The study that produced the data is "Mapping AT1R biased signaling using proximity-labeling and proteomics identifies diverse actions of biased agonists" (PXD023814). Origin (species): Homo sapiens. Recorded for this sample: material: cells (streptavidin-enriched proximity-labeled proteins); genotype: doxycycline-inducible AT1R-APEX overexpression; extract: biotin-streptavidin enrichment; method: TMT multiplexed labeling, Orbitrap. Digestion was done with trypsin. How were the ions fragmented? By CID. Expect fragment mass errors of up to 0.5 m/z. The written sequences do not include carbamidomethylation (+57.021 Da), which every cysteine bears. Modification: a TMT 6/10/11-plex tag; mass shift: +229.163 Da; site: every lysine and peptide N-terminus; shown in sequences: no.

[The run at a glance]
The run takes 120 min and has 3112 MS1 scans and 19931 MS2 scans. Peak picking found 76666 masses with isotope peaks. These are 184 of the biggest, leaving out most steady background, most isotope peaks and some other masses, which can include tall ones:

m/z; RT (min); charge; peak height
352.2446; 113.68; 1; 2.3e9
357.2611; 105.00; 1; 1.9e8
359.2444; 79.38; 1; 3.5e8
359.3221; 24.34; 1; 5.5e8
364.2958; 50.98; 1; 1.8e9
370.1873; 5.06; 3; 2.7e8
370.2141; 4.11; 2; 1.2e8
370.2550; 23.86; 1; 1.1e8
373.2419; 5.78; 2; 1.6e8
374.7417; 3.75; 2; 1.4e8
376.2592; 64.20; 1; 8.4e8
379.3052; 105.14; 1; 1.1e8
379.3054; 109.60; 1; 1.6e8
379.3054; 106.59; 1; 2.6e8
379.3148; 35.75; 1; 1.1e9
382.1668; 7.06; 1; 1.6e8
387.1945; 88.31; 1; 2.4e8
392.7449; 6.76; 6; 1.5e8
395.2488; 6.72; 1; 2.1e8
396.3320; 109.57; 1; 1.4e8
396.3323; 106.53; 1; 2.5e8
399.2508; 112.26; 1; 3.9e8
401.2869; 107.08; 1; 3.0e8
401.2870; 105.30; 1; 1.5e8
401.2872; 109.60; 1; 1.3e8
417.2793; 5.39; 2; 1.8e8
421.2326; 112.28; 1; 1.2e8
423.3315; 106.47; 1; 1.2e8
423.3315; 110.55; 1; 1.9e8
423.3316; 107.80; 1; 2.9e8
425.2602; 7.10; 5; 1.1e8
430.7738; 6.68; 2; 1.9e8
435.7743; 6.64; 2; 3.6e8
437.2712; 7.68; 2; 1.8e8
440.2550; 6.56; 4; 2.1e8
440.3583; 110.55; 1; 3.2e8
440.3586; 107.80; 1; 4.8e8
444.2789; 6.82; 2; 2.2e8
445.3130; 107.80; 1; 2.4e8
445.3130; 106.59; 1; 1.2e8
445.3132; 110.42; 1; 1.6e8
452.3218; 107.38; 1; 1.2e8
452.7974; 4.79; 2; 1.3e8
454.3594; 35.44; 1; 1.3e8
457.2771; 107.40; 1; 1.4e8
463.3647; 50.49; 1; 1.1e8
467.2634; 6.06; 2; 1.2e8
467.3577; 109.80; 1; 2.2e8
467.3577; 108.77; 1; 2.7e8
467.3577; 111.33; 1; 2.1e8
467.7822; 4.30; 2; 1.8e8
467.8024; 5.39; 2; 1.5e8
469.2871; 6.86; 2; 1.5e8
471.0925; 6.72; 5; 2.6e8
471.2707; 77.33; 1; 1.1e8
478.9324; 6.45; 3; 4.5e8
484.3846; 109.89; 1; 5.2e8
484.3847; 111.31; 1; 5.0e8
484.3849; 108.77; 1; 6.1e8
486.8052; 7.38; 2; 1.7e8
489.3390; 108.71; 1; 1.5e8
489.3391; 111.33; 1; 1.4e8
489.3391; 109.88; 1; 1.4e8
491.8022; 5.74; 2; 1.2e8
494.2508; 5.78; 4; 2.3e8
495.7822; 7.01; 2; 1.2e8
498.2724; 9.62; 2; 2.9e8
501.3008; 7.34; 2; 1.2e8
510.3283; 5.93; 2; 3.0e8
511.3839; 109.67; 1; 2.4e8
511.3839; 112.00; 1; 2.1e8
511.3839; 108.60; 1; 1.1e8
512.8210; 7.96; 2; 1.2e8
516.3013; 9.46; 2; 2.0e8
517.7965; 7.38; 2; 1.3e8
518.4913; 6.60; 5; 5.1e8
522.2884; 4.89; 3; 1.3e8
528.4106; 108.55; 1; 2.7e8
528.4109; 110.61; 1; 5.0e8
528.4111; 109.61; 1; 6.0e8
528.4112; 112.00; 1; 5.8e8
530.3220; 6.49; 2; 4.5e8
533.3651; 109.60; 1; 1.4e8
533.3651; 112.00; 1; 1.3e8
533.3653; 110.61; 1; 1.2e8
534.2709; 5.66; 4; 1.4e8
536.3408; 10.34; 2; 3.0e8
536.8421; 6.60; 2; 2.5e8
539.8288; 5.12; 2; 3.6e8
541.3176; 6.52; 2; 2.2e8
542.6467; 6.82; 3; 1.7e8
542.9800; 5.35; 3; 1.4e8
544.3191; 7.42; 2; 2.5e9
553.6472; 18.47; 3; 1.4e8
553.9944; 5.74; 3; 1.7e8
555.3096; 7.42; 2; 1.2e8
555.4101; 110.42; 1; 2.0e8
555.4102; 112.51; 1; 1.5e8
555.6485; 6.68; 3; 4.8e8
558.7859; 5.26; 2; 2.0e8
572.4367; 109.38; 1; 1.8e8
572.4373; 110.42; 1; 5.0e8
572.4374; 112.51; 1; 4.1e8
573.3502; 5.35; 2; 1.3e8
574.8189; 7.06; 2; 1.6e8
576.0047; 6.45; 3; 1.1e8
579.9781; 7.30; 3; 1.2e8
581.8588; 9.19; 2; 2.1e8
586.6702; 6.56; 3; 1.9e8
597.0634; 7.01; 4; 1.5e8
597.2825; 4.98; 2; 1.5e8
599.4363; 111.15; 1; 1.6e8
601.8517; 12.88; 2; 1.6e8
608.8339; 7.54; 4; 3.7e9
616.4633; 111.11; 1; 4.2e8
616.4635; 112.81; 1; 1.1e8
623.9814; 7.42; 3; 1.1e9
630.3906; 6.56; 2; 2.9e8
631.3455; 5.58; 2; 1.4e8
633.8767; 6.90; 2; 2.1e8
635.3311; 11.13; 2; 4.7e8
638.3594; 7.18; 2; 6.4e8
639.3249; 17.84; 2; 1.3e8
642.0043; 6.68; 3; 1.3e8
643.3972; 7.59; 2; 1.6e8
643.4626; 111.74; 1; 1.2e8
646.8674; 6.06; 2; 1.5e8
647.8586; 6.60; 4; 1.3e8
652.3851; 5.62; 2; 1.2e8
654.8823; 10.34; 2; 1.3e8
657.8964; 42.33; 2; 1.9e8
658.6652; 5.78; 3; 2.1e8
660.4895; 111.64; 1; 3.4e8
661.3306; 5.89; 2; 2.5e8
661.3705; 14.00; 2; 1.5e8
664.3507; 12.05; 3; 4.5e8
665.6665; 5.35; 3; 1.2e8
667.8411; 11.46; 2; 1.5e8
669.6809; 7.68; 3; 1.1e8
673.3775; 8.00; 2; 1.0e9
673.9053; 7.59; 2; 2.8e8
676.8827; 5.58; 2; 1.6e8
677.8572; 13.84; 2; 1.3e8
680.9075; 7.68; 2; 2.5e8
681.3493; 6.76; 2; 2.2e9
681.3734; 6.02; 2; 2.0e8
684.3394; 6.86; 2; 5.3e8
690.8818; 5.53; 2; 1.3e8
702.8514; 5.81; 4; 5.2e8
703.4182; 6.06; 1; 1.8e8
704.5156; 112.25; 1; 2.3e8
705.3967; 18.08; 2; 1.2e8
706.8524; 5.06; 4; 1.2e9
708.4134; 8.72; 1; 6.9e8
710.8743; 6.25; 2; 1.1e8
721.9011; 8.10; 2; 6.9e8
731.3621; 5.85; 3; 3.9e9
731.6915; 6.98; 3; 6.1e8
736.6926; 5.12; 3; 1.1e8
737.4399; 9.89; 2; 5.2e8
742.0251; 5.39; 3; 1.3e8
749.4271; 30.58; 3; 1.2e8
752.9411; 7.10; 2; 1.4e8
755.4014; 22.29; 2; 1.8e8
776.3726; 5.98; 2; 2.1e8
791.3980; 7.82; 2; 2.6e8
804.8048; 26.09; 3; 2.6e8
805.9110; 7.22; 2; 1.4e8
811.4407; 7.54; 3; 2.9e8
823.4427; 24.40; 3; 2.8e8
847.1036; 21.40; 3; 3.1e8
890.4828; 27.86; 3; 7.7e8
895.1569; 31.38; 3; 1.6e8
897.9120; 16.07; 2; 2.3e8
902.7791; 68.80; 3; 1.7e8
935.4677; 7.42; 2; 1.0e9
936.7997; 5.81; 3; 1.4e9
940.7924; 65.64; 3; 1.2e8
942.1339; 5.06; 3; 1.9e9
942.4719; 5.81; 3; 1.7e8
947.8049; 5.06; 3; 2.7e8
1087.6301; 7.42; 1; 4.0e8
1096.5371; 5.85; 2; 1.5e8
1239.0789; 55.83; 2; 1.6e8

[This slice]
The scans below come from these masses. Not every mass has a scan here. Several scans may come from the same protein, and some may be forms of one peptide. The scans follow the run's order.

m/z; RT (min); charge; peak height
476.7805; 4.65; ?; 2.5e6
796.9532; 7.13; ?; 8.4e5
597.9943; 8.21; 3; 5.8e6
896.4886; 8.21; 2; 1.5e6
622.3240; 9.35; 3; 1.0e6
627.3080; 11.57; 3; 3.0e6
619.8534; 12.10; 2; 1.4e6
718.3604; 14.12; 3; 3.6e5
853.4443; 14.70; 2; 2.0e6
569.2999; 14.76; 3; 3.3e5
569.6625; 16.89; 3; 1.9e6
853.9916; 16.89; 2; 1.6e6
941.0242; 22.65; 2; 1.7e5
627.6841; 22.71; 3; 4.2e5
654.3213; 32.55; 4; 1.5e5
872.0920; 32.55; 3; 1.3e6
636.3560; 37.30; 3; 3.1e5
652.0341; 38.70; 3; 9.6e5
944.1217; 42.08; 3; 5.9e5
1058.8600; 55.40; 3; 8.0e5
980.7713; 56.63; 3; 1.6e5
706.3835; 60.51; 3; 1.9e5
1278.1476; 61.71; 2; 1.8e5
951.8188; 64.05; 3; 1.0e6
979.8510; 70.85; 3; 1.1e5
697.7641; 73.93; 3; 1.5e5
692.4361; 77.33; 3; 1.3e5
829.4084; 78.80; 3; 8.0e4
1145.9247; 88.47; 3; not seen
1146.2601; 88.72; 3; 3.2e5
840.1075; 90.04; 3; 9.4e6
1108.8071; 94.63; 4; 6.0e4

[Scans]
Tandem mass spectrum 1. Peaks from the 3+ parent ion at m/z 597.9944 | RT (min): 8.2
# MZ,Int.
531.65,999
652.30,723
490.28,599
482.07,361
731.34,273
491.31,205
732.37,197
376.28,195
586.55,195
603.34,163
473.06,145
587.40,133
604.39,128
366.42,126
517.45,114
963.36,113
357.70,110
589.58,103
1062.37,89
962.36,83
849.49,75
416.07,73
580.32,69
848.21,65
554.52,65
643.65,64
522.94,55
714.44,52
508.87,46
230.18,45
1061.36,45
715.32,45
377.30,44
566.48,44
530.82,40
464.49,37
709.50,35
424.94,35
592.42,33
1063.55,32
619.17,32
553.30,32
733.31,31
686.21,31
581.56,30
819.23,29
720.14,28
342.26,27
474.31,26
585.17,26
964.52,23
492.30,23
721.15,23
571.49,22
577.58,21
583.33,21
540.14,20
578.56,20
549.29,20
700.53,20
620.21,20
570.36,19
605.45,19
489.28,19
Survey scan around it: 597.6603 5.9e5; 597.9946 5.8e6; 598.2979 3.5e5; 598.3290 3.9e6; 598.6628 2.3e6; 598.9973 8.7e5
Ranking: {"MEETQNVQLNK": "very strong, 99%"}
Peak annotations: y4^2+ (366.42), y1 (376.28), y1 isotope (377.30), b6^2+ (482.07), y2 (490.28), y2 isotope (491.31), b7^2+ (531.65), y3 (603.34), b3 (619.17), y9^2+ or b9^2+ (652.30), b4 (720.14), y4 (731.34), b5 (848.21), b6 (962.36), b7 (1061.36)

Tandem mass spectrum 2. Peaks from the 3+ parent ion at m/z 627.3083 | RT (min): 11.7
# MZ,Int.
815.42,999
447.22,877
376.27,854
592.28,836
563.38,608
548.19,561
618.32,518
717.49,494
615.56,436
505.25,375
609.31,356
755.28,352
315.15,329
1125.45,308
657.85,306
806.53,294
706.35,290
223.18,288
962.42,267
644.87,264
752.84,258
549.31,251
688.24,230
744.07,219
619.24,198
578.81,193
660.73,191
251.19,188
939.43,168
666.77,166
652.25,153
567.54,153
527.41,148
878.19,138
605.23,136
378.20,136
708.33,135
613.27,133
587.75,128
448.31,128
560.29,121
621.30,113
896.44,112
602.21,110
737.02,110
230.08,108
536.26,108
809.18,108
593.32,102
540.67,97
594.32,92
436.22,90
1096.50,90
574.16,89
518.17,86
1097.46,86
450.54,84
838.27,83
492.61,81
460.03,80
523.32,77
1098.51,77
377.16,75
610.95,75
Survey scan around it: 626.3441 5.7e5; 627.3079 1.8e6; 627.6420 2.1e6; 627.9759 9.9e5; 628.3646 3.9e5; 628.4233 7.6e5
Ranking: {"DWTDTNYYSEK": "very strong, 99%"}
Peak annotations: y1 (376.27), y1 isotope (377.16), y4^2+ (378.20), y5^2+ (460.03), y2 (505.25), b7^2+ (563.38), y7^2+ (567.54), y3 (592.28), y3 isotope (593.32), parent-H2O^3+ (621.30), b8^2+ (644.87), b9^2+ (688.24), b10^2+ (752.84), y4 (755.28), b6 (962.42), b7 (1125.45)

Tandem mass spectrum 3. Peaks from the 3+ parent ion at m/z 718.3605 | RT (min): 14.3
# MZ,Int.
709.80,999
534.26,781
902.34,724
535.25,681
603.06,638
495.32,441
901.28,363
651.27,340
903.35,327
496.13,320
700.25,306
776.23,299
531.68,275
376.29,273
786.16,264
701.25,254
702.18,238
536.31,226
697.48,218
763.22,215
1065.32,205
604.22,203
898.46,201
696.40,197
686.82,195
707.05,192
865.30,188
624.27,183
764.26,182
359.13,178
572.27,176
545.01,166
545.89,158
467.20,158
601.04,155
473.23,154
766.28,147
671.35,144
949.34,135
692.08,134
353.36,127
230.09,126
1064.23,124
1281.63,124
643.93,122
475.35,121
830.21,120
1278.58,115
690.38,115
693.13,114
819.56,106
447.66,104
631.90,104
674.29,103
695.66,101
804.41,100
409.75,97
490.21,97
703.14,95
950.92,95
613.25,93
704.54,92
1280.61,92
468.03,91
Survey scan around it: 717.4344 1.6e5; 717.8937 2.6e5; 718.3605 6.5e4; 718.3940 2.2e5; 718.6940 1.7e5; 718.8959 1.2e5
Ranking: {"QHPLLDGVDGECPFPSR": "very strong, 99%"}
Peak annotations: b4^2+ (353.36), y3 (359.13), b5^2+ (409.75), a2 or b6^2+ (467.20), y8^2+ (475.35), b2 (495.32), y5 or b9^2+ (603.06), b11-H2O^2+ (686.82), b11^2+ (695.66), y6 (763.22), b12^2+ (776.23), y15^2+ (830.21), y8 (949.34), y9 (1064.23)

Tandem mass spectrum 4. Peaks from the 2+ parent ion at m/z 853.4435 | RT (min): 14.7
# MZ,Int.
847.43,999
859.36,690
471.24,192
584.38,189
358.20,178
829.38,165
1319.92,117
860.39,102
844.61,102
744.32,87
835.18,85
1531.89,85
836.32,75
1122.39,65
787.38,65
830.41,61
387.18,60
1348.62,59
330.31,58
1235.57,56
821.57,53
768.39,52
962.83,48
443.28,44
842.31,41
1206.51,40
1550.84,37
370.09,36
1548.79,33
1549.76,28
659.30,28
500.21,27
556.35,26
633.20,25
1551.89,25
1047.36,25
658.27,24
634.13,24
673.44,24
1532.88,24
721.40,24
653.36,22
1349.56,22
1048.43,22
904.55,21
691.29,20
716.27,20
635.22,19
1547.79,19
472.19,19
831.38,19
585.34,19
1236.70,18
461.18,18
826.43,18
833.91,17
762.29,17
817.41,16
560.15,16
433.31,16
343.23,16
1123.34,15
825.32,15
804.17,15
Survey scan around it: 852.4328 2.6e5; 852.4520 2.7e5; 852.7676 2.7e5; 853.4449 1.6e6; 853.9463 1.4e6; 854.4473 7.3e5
Ranking: {"QLICDPSYIPDR": "very strong, 99%"}
Peak annotations: a1 (330.31), b1 (358.20), y3-NH3 (370.09), y3 (387.18), a2 (443.28), b2 (471.24), b2 isotope (472.19), y4 (500.21), a3 (556.35), b3 (584.38), b3 isotope (585.34), b4 (744.32), y7-H2O (829.38), b5-NH3 (842.31), parent-H2O^2+ (844.61), y7 (847.43), b5 (859.36), b5 isotope (860.39), y9 (1122.39), y9 isotope (1123.34), b8 (1206.51), y10 (1235.57), y10 isotope (1236.70), b9 (1319.92), y11 (1348.62), y11 isotope (1349.56), b11 (1531.89), b11 isotope (1532.88)

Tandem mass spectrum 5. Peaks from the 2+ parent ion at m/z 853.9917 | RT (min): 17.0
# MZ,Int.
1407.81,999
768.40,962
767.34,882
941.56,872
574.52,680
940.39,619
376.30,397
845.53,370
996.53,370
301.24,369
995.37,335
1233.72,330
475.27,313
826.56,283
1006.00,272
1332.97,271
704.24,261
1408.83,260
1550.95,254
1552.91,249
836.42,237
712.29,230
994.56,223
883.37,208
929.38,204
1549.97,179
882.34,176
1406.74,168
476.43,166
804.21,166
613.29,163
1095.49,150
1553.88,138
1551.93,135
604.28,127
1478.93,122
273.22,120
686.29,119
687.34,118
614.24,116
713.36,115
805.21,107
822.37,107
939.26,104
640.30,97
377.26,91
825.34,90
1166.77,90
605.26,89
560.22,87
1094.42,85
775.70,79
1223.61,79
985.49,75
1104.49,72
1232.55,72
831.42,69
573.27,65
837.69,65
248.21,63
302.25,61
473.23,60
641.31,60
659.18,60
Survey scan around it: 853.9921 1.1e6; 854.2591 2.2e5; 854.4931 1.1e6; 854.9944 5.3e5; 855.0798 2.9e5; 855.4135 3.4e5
Ranking: {"APSGAVLDYEVK": "very strong, 99%"}
Peak annotations: a1 (273.22), b1 (301.24), y1 (376.30), y1 isotope (377.26), y2 (475.27), y3 (604.28), b5 (613.29), b6 (712.29), b6 isotope (713.36), y4 (767.34), b7 (825.34), y5 (882.34), b8 (940.39), y6 (995.37), y7 (1094.42), b10 (1232.55), y11 (1406.74)

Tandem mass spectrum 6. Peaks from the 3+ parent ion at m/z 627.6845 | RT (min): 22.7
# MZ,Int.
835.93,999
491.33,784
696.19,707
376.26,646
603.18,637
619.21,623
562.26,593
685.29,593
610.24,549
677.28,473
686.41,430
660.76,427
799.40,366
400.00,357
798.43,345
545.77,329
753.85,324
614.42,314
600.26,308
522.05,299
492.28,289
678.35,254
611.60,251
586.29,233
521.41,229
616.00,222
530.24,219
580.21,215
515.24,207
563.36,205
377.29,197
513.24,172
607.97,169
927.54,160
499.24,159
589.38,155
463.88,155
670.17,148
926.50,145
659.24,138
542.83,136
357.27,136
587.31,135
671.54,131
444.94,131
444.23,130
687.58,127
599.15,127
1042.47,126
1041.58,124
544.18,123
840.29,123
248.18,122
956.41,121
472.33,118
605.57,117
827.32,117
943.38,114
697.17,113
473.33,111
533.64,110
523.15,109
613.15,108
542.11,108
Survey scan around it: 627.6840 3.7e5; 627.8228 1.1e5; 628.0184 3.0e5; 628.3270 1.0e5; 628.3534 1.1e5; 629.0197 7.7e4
Ranking: {"SVGLVIQDYDADK": "very strong, 99%"}
Peak annotations: y1 (376.26), y1 isotope (377.29), b6^2+ (400.00), b7^2+ (463.88), y2 (491.33), y2 isotope (492.28), b8^2+ (521.41), y7^2+ (542.11), y3 (562.26), y3 isotope (563.36), b4 (586.29), b9^2+ (603.18), y4-H2O (659.24), b10^2+ (660.76), y4 (677.28), y4 isotope (678.35), b5 (685.29), b11^2+ (696.19), b12^2+ (753.85), b6 (798.43), y5 (840.29), b7 (926.50), b8 (1041.58)

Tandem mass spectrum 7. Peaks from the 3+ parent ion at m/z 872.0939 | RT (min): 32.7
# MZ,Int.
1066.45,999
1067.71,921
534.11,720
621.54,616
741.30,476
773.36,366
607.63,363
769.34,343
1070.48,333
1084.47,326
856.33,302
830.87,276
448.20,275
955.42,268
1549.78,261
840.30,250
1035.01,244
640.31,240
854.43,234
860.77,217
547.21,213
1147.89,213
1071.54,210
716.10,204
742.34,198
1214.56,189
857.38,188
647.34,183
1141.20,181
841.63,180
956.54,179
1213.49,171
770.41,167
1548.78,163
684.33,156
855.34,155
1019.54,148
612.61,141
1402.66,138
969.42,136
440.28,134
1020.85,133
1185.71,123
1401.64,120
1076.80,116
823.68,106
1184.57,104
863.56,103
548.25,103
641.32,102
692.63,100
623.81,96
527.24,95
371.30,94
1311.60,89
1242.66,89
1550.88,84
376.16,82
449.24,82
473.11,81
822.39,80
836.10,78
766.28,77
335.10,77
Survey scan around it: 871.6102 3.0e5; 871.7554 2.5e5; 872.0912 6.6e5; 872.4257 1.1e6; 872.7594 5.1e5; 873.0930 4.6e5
Ranking: {"PLSIEADDNGCFPLDGHVLCR": "very strong, 99%"}
Peak annotations: y2 (335.10), y6^2+ (371.30), b2 (440.28), y3 (448.20), y3 isotope (449.24), b3 (527.24), y4 (547.21), y4 isotope (548.25), y10^2+ (607.63), b10^2+ (621.54), b4 (640.31), b4 isotope (641.32), y5 (684.33), y12^2+ (716.10), y6 (741.30), y6 isotope (742.34), b5 (769.34), b5 isotope (770.41), b6-H2O (822.39), b6 (840.30), y7 (856.33), y7 isotope (857.38), b7 (955.42), b7 isotope (956.54), y8 (969.42), y9 (1066.45), b8 (1070.48), b8 isotope (1071.54), b18^2+ (1084.47), b9 (1184.57), y10 (1213.49), b11 (1401.64), b12 (1548.78)

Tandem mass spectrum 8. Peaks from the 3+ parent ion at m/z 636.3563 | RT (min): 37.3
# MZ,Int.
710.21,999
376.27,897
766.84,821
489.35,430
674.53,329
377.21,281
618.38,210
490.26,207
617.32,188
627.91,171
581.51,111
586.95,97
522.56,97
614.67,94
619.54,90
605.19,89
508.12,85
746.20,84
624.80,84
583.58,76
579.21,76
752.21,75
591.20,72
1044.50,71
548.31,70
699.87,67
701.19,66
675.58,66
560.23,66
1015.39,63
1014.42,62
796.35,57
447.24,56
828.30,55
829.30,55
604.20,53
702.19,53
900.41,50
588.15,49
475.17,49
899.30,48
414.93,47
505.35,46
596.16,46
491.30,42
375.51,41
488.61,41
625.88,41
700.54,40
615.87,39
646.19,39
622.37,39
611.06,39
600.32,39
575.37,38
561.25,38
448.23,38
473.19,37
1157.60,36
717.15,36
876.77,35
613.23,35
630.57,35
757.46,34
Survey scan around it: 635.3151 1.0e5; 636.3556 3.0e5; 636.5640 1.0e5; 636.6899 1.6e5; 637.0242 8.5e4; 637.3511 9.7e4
Ranking: {"EDLLQADFEGALK": "very strong, 99%"}
Peak annotations: y1 (376.27), y1 isotope (377.21), y6^2+ (447.24), y2 (489.35), b7^2+ (508.12), y3 (560.23), b8^2+ (581.51), y4-NH3 (600.32), y9^2+ (604.20), y4 (617.32), b10^2+ (674.53), b11^2+ (710.21), y5 (746.20), b12^2+ (766.84), b5 (828.30), b6 (899.30), b7 (1014.42)

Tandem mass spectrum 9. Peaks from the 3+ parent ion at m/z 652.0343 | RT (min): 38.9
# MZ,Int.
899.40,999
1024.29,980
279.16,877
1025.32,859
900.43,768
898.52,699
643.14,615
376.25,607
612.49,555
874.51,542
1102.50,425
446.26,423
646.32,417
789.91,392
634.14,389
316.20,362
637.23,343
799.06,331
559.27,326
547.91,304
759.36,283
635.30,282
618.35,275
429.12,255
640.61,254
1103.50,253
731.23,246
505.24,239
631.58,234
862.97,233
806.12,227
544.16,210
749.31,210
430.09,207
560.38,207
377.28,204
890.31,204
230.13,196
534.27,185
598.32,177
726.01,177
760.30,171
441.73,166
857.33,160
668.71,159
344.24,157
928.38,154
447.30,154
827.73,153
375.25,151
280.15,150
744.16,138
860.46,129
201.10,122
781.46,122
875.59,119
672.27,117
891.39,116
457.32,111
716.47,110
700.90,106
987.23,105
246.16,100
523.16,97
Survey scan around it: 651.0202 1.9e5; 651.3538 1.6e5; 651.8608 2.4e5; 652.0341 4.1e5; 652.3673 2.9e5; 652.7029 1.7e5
Ranking: {"AGVADPRASPGAGGGGAK": "very strong, 99%"}
Peak annotations: y1 (376.25), y1 isotope (377.28), a3 or y2-H2O (429.12), b3 (457.32), y5 (618.35), b12^2+ (640.61), b5 (643.14), parent-H2O^3+ (646.32), b13^2+ (668.71), b15^2+ (726.01), y15^2+ (749.31), b17^2+ (789.91), y16^2+ (799.06), y17^2+ (827.73)

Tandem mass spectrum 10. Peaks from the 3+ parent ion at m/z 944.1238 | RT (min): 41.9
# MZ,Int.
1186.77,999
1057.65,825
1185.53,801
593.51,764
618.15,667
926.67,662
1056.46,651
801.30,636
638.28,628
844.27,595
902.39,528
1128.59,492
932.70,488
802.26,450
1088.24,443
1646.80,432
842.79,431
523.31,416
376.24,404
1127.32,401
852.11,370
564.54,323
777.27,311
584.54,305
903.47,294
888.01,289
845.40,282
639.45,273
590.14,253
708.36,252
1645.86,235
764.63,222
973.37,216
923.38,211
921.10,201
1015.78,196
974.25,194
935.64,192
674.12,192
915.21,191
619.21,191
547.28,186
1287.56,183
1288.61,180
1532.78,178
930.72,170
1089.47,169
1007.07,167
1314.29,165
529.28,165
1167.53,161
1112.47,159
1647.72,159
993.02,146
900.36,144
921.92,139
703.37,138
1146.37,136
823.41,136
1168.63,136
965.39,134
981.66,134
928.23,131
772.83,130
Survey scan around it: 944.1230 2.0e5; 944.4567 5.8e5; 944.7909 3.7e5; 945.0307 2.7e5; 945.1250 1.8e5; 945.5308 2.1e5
Ranking: {"WMAPEVIACDENPDATYDFK": "very strong, 99%"}
Peak annotations: y1 (376.24), y2 (523.31), b2 (547.28), a3 (590.14), b3 (618.15), b3 isotope (619.21), y3 (638.28), y3 isotope (639.45), y11^2+ (772.83), y4 (801.30), b12^2+ (823.41), b5 (844.27), b5 isotope (845.40), y12^2+ (852.11), y13^2+ (888.01), y5 (902.39), y5 isotope (903.47), b15^2+ (965.39), y6 (973.37), b16^2+ (1015.78), b7 (1056.46), y8-H2O (1167.53), y8-H2O isotope (1168.63), y8 (1185.53), b9 (1287.56), b9 isotope (1288.61)

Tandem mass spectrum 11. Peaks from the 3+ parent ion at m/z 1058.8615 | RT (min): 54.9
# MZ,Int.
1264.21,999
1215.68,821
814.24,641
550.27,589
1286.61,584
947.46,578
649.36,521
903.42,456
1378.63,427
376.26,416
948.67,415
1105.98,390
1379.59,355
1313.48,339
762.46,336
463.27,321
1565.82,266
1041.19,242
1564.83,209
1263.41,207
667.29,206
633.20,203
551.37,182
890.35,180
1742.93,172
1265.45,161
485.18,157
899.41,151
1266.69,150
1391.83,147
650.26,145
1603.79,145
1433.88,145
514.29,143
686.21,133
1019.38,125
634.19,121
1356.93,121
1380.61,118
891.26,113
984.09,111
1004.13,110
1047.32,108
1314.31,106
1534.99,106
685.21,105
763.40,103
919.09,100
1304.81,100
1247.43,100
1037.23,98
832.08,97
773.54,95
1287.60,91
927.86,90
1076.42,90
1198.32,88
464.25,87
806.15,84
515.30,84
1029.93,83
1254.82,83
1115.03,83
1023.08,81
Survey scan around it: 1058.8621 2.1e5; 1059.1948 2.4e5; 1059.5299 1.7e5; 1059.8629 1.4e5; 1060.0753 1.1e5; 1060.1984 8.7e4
Ranking: {"TIELSDDDFLGECECTLGQIVSSK": "very strong, 99%"}
Peak annotations: y1 (376.26), y2 (463.27), y2 isotope (464.25), y3 (550.27), y3 isotope (551.37), y4 (649.36), y4 isotope (650.26), y5 (762.46), y5 isotope (763.40), b5 (773.54), y12^2+ (806.15), y14^2+ (899.41), b14^2+ (927.86), y7 (947.46), b20^2+ (1263.41), b21^2+ (1313.48), b10 (1378.63), b10 isotope (1379.59), b12 (1564.83)

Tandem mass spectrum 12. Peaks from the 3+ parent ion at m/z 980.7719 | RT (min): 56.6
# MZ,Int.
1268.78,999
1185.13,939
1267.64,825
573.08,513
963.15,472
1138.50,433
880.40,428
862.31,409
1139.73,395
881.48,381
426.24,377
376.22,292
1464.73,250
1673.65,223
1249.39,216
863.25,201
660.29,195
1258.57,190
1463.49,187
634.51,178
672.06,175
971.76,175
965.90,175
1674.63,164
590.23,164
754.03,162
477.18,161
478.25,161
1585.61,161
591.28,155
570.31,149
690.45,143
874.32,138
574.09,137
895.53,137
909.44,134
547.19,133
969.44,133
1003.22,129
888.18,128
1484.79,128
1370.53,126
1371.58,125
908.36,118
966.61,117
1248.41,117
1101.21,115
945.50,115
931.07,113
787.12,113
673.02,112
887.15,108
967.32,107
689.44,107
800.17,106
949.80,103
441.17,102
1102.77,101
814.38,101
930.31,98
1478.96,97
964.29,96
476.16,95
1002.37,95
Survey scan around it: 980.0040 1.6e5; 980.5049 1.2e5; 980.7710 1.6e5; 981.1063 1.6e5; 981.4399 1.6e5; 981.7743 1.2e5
Ranking: {"FVAISDLYEPIDDGCESQVFCSC": "very strong, 99%"}
Peak annotations: y3 (426.24), b2 (476.16), b3 (547.19), y4 (573.08), y4 isotope (574.09), b4 (660.29), y5 (672.06), y6 (800.17), b6 (862.31), b6 isotope (863.25), y7 (887.15), b15^2+ (963.15), b8 (1138.50), b9 (1267.64), y12 (1463.49), y14 (1673.65), y14 isotope (1674.63)

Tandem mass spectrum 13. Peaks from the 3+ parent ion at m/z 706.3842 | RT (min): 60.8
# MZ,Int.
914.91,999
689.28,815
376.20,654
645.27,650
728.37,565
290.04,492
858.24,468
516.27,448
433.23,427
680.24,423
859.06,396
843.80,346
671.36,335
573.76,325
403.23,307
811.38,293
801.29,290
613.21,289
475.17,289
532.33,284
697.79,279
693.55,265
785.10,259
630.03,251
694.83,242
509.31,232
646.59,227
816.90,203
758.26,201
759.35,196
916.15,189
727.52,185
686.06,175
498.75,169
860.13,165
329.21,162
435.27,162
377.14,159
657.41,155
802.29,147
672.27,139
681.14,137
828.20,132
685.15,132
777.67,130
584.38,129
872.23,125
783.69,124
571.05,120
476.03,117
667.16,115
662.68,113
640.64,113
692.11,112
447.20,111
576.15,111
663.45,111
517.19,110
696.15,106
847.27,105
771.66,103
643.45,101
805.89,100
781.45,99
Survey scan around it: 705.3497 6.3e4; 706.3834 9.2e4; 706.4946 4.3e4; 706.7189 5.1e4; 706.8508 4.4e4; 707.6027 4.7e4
Ranking: {"VPASMTAEELTLEILDR": "very strong, 99%"}
Peak annotations: y2 (290.04), b1 (329.21), y3 (403.23), y4 (516.27), y4 isotope (517.19), b9^2+ (573.76), b4 (584.38), b10^2+ (630.03), y5 (645.27), b11-H2O^2+ (671.36), b11^2+ (680.24), y14^2+ (811.38), b14^2+ (858.24), b15^2+ (914.91)

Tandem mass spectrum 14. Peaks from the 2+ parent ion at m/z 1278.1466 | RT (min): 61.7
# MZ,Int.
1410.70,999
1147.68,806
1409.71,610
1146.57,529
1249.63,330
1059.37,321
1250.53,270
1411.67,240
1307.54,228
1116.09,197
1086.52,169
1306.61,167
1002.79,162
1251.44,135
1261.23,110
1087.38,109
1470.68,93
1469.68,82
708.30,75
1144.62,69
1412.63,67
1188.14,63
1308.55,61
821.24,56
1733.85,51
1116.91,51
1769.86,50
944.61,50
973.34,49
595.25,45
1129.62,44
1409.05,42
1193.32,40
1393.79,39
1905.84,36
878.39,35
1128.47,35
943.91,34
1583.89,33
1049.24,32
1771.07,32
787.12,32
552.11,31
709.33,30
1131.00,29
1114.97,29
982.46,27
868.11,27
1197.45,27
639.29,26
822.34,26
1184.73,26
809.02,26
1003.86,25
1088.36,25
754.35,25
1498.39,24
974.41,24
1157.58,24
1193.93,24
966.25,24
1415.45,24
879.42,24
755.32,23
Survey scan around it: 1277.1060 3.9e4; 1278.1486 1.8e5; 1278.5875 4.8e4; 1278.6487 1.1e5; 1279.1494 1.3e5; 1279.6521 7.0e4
Ranking: {"EGILSDEIYCPPETAVLLGSY": "strong, 90%"}
Peak annotations: b7 (973.34), b7 isotope (974.41), b8 (1086.52), b8 isotope (1087.38), y11-H2O (1128.47), y11 (1146.57), b9 (1249.63), b9 isotope (1250.53), y12 (1306.61), b10 (1409.71), y13 (1469.68), y13 isotope (1470.68)

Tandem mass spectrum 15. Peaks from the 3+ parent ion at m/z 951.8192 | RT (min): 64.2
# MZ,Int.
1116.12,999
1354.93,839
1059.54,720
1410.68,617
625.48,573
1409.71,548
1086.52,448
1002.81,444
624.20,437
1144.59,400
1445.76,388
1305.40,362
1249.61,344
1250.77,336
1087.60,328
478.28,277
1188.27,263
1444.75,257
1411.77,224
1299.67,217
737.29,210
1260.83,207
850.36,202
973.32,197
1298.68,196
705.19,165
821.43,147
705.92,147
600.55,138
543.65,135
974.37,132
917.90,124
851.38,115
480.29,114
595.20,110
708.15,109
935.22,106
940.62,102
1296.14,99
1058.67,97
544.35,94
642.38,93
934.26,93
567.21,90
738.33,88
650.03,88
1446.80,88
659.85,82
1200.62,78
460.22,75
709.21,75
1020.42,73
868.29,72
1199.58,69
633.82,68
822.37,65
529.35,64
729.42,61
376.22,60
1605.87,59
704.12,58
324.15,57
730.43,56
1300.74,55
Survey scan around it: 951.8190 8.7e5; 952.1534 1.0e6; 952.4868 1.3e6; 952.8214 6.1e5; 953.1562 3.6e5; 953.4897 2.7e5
Against scan 14, this peptide measures about 298.16 Da heavier. Shared peaks include scan 14's b7, b8, b9 and b10. Shifted by that mass: that scan's y11 to 1444.75 (y14 here).
Ranking: {"EGILSDEIYCPPETAVLLGSYAVQ": "very strong, 99%"}
Peak annotations: y4 (480.29), b3 (529.35), y5 (567.21), y6 (624.20), b9^2+ (625.48), b4 (642.38), b5 (729.42), y7 (737.29), y7 isotope (738.33), y8 (850.36), y8 isotope (851.38), b14^2+ (917.90), b7 (973.32), b7 isotope (974.37), b16^2+ (1002.81), y10 (1020.42), b8 (1086.52), b8 isotope (1087.60), b19^2+ (1144.59), b9 (1249.61), b9 isotope (1250.77), b10 (1409.71), y14 (1444.75)

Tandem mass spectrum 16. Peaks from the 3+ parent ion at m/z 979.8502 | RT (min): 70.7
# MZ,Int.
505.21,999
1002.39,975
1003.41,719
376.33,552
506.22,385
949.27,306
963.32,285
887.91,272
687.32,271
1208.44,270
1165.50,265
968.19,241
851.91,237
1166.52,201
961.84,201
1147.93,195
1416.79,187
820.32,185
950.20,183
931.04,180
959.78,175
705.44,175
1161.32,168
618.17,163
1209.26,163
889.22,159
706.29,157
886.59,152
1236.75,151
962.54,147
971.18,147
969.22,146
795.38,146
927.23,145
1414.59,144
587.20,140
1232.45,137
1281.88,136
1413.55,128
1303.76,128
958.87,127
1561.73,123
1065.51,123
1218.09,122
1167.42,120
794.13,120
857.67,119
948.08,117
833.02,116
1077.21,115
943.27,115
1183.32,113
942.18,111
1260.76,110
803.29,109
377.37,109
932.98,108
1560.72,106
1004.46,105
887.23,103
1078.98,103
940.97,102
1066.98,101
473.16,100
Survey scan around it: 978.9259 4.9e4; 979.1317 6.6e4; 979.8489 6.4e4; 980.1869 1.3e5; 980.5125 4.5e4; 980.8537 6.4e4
Ranking: {"GSVTLSDLPGFLGDLASEEDSIEK": "very strong, 99%"}
Peak annotations: y1 (376.33), y1 isotope (377.37), b3 (473.16), y2 (505.21), y2 isotope (506.22), y3 (618.17), b5 (687.32), y4 (705.44), b14^2+ (795.38), y5-NH3 (803.29), y5 (820.32), b15^2+ (851.91), b16^2+ (887.23), b7 (889.22), y6 (949.27), y6 isotope (950.20), b8 (1002.39), b8 isotope (1003.41), y8 (1165.50), y8 isotope (1166.52), y9 (1236.75), b23^2+ (1281.88), b11 (1303.76), b12 (1416.79)

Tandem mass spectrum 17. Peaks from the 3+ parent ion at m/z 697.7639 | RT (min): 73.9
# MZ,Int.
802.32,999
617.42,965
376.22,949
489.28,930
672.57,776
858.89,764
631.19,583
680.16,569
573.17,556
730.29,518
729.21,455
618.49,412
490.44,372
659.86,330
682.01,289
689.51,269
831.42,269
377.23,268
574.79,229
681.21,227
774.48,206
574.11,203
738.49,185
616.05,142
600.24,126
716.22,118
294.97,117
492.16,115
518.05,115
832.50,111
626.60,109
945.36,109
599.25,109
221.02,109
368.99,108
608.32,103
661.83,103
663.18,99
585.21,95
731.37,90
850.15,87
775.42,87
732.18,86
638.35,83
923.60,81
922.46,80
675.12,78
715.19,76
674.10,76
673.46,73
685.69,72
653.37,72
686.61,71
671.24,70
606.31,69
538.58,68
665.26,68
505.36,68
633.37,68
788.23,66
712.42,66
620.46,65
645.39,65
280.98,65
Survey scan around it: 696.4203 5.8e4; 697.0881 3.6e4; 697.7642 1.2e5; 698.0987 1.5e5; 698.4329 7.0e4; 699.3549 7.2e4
Ranking: {"FLHFPYLLTLQLK": "very strong, 99%"}
Peak annotations: y1 (376.22), y2 (489.28), y2 isotope (490.44), b6^2+ (518.05), b7^2+ (574.79), a3 or y3-H2O (599.25), y3 (617.42), y3 isotope (618.49), b8^2+ (631.19), y9^2+ (659.86), b9-H2O^2+ (672.57), y4-H2O (712.42), y4 (730.29), y4 isotope (731.37), b4 (774.48), b4 isotope (775.42), b11^2+ (802.32), y5 (831.42), y5 isotope (832.50), b12^2+ (858.89)

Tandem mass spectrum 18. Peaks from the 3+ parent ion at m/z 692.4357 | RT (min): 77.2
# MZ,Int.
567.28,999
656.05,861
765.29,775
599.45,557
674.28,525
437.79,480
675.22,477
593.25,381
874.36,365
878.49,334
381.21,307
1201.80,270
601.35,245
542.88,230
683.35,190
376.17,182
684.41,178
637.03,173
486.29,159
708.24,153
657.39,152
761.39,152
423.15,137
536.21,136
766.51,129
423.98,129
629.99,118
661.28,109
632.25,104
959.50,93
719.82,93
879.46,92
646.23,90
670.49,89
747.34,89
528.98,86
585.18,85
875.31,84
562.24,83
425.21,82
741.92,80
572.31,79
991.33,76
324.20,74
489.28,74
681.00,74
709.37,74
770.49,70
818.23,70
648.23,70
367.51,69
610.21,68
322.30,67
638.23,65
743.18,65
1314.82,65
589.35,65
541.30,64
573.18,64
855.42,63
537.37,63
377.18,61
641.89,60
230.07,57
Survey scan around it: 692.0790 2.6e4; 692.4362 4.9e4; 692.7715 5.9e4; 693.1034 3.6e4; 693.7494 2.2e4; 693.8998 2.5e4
Ranking: {"LLHPALPLLLGATLTFR": "very strong, 99%"}
Peak annotations: b5^2+ (381.21), y3 (423.15), b6^2+ (437.79), b7^2+ (486.29), y4 (536.21), y4 isotope (537.37), b8^2+ (542.88), b3 (593.25), b9^2+ (599.45), y11^2+ (601.35), b10^2+ (656.05), y6 (708.24), y6 isotope (709.37), b12^2+ (719.82), y14^2+ (741.92), y7-H2O (747.34), b5 (761.39), y7 (765.29), b13^2+ (770.49), b6 (874.36), b6 isotope (875.31), y8 (878.49), y8 isotope (879.46), y12 (1314.82)

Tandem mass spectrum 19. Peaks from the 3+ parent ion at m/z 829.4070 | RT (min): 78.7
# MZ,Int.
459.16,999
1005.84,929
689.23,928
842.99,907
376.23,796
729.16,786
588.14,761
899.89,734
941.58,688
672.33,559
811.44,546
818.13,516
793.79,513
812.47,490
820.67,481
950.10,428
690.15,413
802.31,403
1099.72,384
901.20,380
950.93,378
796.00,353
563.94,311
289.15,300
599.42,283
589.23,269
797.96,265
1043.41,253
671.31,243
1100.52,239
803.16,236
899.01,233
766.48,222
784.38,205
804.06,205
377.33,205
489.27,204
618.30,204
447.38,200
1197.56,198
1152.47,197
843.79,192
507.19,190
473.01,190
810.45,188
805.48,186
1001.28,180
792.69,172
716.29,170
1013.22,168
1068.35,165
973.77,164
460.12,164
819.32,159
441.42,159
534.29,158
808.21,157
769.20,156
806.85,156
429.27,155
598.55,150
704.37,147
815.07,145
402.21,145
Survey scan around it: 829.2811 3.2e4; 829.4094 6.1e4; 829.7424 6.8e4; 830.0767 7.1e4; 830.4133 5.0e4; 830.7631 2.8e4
Ranking: {"QGDENYMEFLEVLTEGLNR": "strong, 90%"}
Peak annotations: y2 (289.15), y3 (402.21), y4 (459.16), y4 isotope (460.12), y5 (588.14), y5 isotope (589.23), b9^2+ (672.33), y6 (689.23), y6 isotope (690.15), b10^2+ (729.16), b11-H2O^2+ or y7-H2O (784.38), b11^2+ (793.79), y7 (802.31), y7 isotope (803.16), b12^2+ (842.99), b13^2+ (899.89), b14^2+ (950.10), b16^2+ (1043.41), b17^2+ (1099.72)

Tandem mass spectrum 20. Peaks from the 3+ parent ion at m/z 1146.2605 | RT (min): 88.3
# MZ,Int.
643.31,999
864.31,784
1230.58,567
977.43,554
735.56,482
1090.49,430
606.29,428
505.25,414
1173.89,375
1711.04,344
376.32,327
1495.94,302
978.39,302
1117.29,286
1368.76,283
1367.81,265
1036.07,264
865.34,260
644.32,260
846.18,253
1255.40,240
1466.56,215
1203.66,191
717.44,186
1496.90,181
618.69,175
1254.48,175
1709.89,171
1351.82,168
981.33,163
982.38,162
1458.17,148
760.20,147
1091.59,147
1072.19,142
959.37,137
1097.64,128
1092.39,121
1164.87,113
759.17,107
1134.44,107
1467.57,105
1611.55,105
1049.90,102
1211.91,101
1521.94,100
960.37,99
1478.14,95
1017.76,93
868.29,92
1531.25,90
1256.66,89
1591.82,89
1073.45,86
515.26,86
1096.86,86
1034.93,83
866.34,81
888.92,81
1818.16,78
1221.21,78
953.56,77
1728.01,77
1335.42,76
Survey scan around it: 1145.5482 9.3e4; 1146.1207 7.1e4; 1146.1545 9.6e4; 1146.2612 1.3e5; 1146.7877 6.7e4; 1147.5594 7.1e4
Ranking: {"GDLQPQ[Deamidated]LDSALQDVNDMYLLLEETEK": "very weak, 30%", "GDLQ[Deamidated]PQLDSALQDVNDMYLLLEETEK": "very weak, 20%", "GDLQPQLDSALQDVN[Deamidated]DMYLLLEETEK": "very weak, 15%", "GDLQPQLDSALQDVNDMYLLLEETEK with an M+1 precursor": "very weak, 15%", "other": "very weak, 20%"}
Peak annotations for the first candidate: y1 (376.32), y2 (505.25), b3 (515.26), y3 (606.29), b4 (643.31), b4 isotope (644.32), y4-H2O (717.44), y4 (735.56), y5 (864.31), y5 isotope (865.34), y6 (977.43), y6 isotope (978.39), y15^2+ (1034.93), b17^2+ (1036.07), y7-NH3 (1073.45), y7 (1090.49), b8 (1097.64), b19^2+ (1173.89), y8 (1203.66), b20^2+ (1230.58), b10 (1255.40), b22^2+ (1351.82), b11 (1368.76), b24^2+ (1466.56), b25^2+ (1531.25), y12-NH3 (1709.89), b14 (1711.04)

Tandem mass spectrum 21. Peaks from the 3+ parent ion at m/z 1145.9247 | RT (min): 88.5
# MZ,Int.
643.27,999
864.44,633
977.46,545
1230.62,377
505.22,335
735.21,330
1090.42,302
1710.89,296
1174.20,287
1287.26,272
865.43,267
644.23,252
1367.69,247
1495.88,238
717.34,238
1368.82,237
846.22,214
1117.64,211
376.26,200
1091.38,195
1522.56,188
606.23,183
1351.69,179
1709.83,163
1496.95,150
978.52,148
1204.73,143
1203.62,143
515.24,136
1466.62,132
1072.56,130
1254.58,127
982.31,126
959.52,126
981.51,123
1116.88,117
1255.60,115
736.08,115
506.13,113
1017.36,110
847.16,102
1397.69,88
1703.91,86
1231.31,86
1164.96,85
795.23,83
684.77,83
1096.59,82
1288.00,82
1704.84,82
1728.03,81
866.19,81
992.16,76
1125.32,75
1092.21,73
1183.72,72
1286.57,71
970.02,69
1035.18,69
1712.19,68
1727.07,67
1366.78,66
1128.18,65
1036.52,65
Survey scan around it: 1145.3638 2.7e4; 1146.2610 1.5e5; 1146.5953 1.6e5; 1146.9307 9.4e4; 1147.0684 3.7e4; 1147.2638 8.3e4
Ranking: {"GDLQPQLDSALQDVNDMYLLLEETEK": "very strong, 99%"}
Peak annotations: y1 (376.26), y2 (505.22), y2 isotope (506.13), b3 (515.24), y3 (606.23), b4 (643.27), b4 isotope (644.23), y4-H2O (717.34), y4 (735.21), y4 isotope (736.08), y5-H2O or b14-H2O^2+ (846.22), y5 (864.44), y5 isotope (865.43), y6-H2O (959.52), b16^2+ (970.02), y6 (977.46), y6 isotope (978.52), b7 (981.51), y15^2+ (1035.18), y7-H2O (1072.56), y7 (1090.42), y7 isotope (1091.38), b8 (1096.59), b18^2+ (1116.88), b9 (1183.72), y8 (1203.62), b10 (1254.58), b10 isotope (1255.60), b21^2+ (1286.57), y9 (1366.78), b11 (1367.69), b11 isotope (1368.82), y22^2+ (1397.69), b24^2+ (1466.62), b12 (1495.88), b12 isotope (1496.95), b14 (1709.83), y12 (1727.07), y12 isotope (1728.03)

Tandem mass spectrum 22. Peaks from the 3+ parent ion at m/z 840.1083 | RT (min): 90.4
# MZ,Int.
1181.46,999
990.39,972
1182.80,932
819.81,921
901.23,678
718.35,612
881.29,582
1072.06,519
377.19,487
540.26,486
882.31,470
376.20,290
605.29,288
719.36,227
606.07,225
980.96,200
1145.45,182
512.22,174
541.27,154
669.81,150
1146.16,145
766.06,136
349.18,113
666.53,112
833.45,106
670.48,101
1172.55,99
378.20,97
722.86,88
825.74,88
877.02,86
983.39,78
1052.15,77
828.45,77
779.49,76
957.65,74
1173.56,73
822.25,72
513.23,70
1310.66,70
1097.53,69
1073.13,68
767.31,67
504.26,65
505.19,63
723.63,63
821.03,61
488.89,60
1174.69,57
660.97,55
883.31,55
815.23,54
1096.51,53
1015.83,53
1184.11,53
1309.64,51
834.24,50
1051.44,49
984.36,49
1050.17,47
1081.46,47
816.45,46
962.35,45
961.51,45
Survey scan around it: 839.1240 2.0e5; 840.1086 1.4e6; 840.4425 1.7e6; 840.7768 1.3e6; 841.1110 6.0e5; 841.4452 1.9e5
Ranking: unidentified

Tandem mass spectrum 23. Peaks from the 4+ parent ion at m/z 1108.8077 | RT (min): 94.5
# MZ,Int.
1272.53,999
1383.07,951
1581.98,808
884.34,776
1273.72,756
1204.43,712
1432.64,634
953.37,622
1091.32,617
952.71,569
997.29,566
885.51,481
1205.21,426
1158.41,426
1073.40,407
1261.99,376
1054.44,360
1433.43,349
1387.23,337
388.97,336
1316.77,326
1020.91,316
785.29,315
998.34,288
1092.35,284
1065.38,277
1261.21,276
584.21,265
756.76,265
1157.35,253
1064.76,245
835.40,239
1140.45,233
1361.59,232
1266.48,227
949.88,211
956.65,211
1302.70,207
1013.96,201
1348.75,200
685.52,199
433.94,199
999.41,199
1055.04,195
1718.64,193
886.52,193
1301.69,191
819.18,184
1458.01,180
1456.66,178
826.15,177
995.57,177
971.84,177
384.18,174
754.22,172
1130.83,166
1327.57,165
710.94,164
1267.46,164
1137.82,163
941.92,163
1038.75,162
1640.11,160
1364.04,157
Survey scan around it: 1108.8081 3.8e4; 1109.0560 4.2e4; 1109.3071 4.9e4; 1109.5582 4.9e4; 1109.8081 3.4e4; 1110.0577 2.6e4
Ranking: {"QPENSVLCDPSLVDEIFDQIPELLEHHEQFLEQVR": "strong, 90%"}
Peak annotations: y3-H2O (384.18), b3 (584.21), y18^3+ (754.22), b5 (785.29), b6 (884.34), b6 isotope (885.51), y15^2+ (952.71), b7 (997.29), b7 isotope (998.34), y26^3+ (1054.44), y17^2+ (1073.40), y18^2+ (1130.83), b8-NH3 (1140.45), b8 (1157.35), y19^2+ (1204.43), b9 (1272.53), b9 isotope (1273.72), y22^2+ (1383.07), b33^3+ (1387.23), y23^2+ (1432.64), b11 (1456.66), y28^2+ (1718.64)

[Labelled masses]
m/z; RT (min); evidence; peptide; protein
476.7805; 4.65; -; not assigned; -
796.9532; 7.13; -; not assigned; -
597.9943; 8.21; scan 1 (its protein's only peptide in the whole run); MEETQNVQLNK; VPS37B (rests on one peptide)
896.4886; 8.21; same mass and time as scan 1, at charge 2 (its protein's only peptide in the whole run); MEETQNVQLNK; VPS37B (rests on one peptide)
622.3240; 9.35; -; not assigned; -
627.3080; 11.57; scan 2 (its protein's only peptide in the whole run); DWTDTNYYSEK; TSPAN6 (rests on one peptide)
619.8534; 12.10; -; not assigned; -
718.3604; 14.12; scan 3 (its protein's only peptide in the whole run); QHPLLDGVDGECPFPSR; LRCH3 (rests on one peptide)
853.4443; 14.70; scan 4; QLICDPSYIPDR; GDI1
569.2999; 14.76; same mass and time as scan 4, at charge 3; QLICDPSYIPDR; GDI1
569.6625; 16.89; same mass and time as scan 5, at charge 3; APSGAVLDYEVK; EPHB4
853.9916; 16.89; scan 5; APSGAVLDYEVK; EPHB4
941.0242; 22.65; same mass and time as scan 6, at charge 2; SVGLVIQDYDADK; CPNE3
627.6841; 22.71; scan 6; SVGLVIQDYDADK; CPNE3
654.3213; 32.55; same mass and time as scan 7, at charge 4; PLSIEADDNGCFPLDGHVLCR; ZYX
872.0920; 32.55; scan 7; PLSIEADDNGCFPLDGHVLCR; ZYX
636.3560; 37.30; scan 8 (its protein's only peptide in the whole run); EDLLQADFEGALK; RABGAP1L (rests on one peptide)
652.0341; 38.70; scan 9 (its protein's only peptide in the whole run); AGVADPRASPGAGGGGAK; BHLHE22 (rests on one peptide)
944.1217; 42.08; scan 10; WMAPEVIACDENPDATYDFK; TNIK
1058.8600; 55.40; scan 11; TIELSDDDFLGECECTLGQIVSSK; CPNE3
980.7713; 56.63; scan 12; FVAISDLYEPIDDGCESQVFCSC; GDI1
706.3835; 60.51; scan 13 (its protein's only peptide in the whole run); VPASMTAEELTLEILDR; ARAP1 (rests on one peptide)
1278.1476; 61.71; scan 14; EGILSDEIYCPPETAVLLGSY; EZR
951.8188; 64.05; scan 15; EGILSDEIYCPPETAVLLGSYAVQ; EZR
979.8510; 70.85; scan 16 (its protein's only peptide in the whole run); GSVTLSDLPGFLGDLASEEDSIEK; TSC1 (rests on one peptide)
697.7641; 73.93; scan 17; FLHFPYLLTLQLK; USP47
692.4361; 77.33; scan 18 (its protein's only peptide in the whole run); LLHPALPLLLGATLTFR; TLCD1 (rests on one peptide)
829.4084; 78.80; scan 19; QGDENYMEFLEVLTEGLNR; SLC12A7
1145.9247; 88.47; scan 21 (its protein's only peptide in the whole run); GDLQPQLDSALQDVNDMYLLLEETEK; MTSS2 (rests on one peptide)
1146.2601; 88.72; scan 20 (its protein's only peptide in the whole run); GDLQPQ[Deamidated]LDSALQDVNDMYLLLEETEK (only a guess); MTSS2, if the peptide is right (rests on one peptide)
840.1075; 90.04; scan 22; not assigned; -
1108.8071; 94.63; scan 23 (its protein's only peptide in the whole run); QPENSVLCDPSLVDEIFDQIPELLEHHEQFLEQVR; ARHGEF17 (rests on one peptide)

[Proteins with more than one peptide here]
- Scans 4 and 12: 2 peptides of Rab GDP dissociation inhibitor alpha (GDI1, P31150). These scans cover residues 279-290 and 380-402 of its 447 residues.
- Scans 6 and 11: 2 peptides of Copine-3 (CPNE3, O75131). These scans cover residues 86-109 and 328-340 of its 537 residues.
- Scans 14 and 15: 2 peptides of Ezrin (EZR, P15311). These scans cover residues 108-131 of its 586 residues.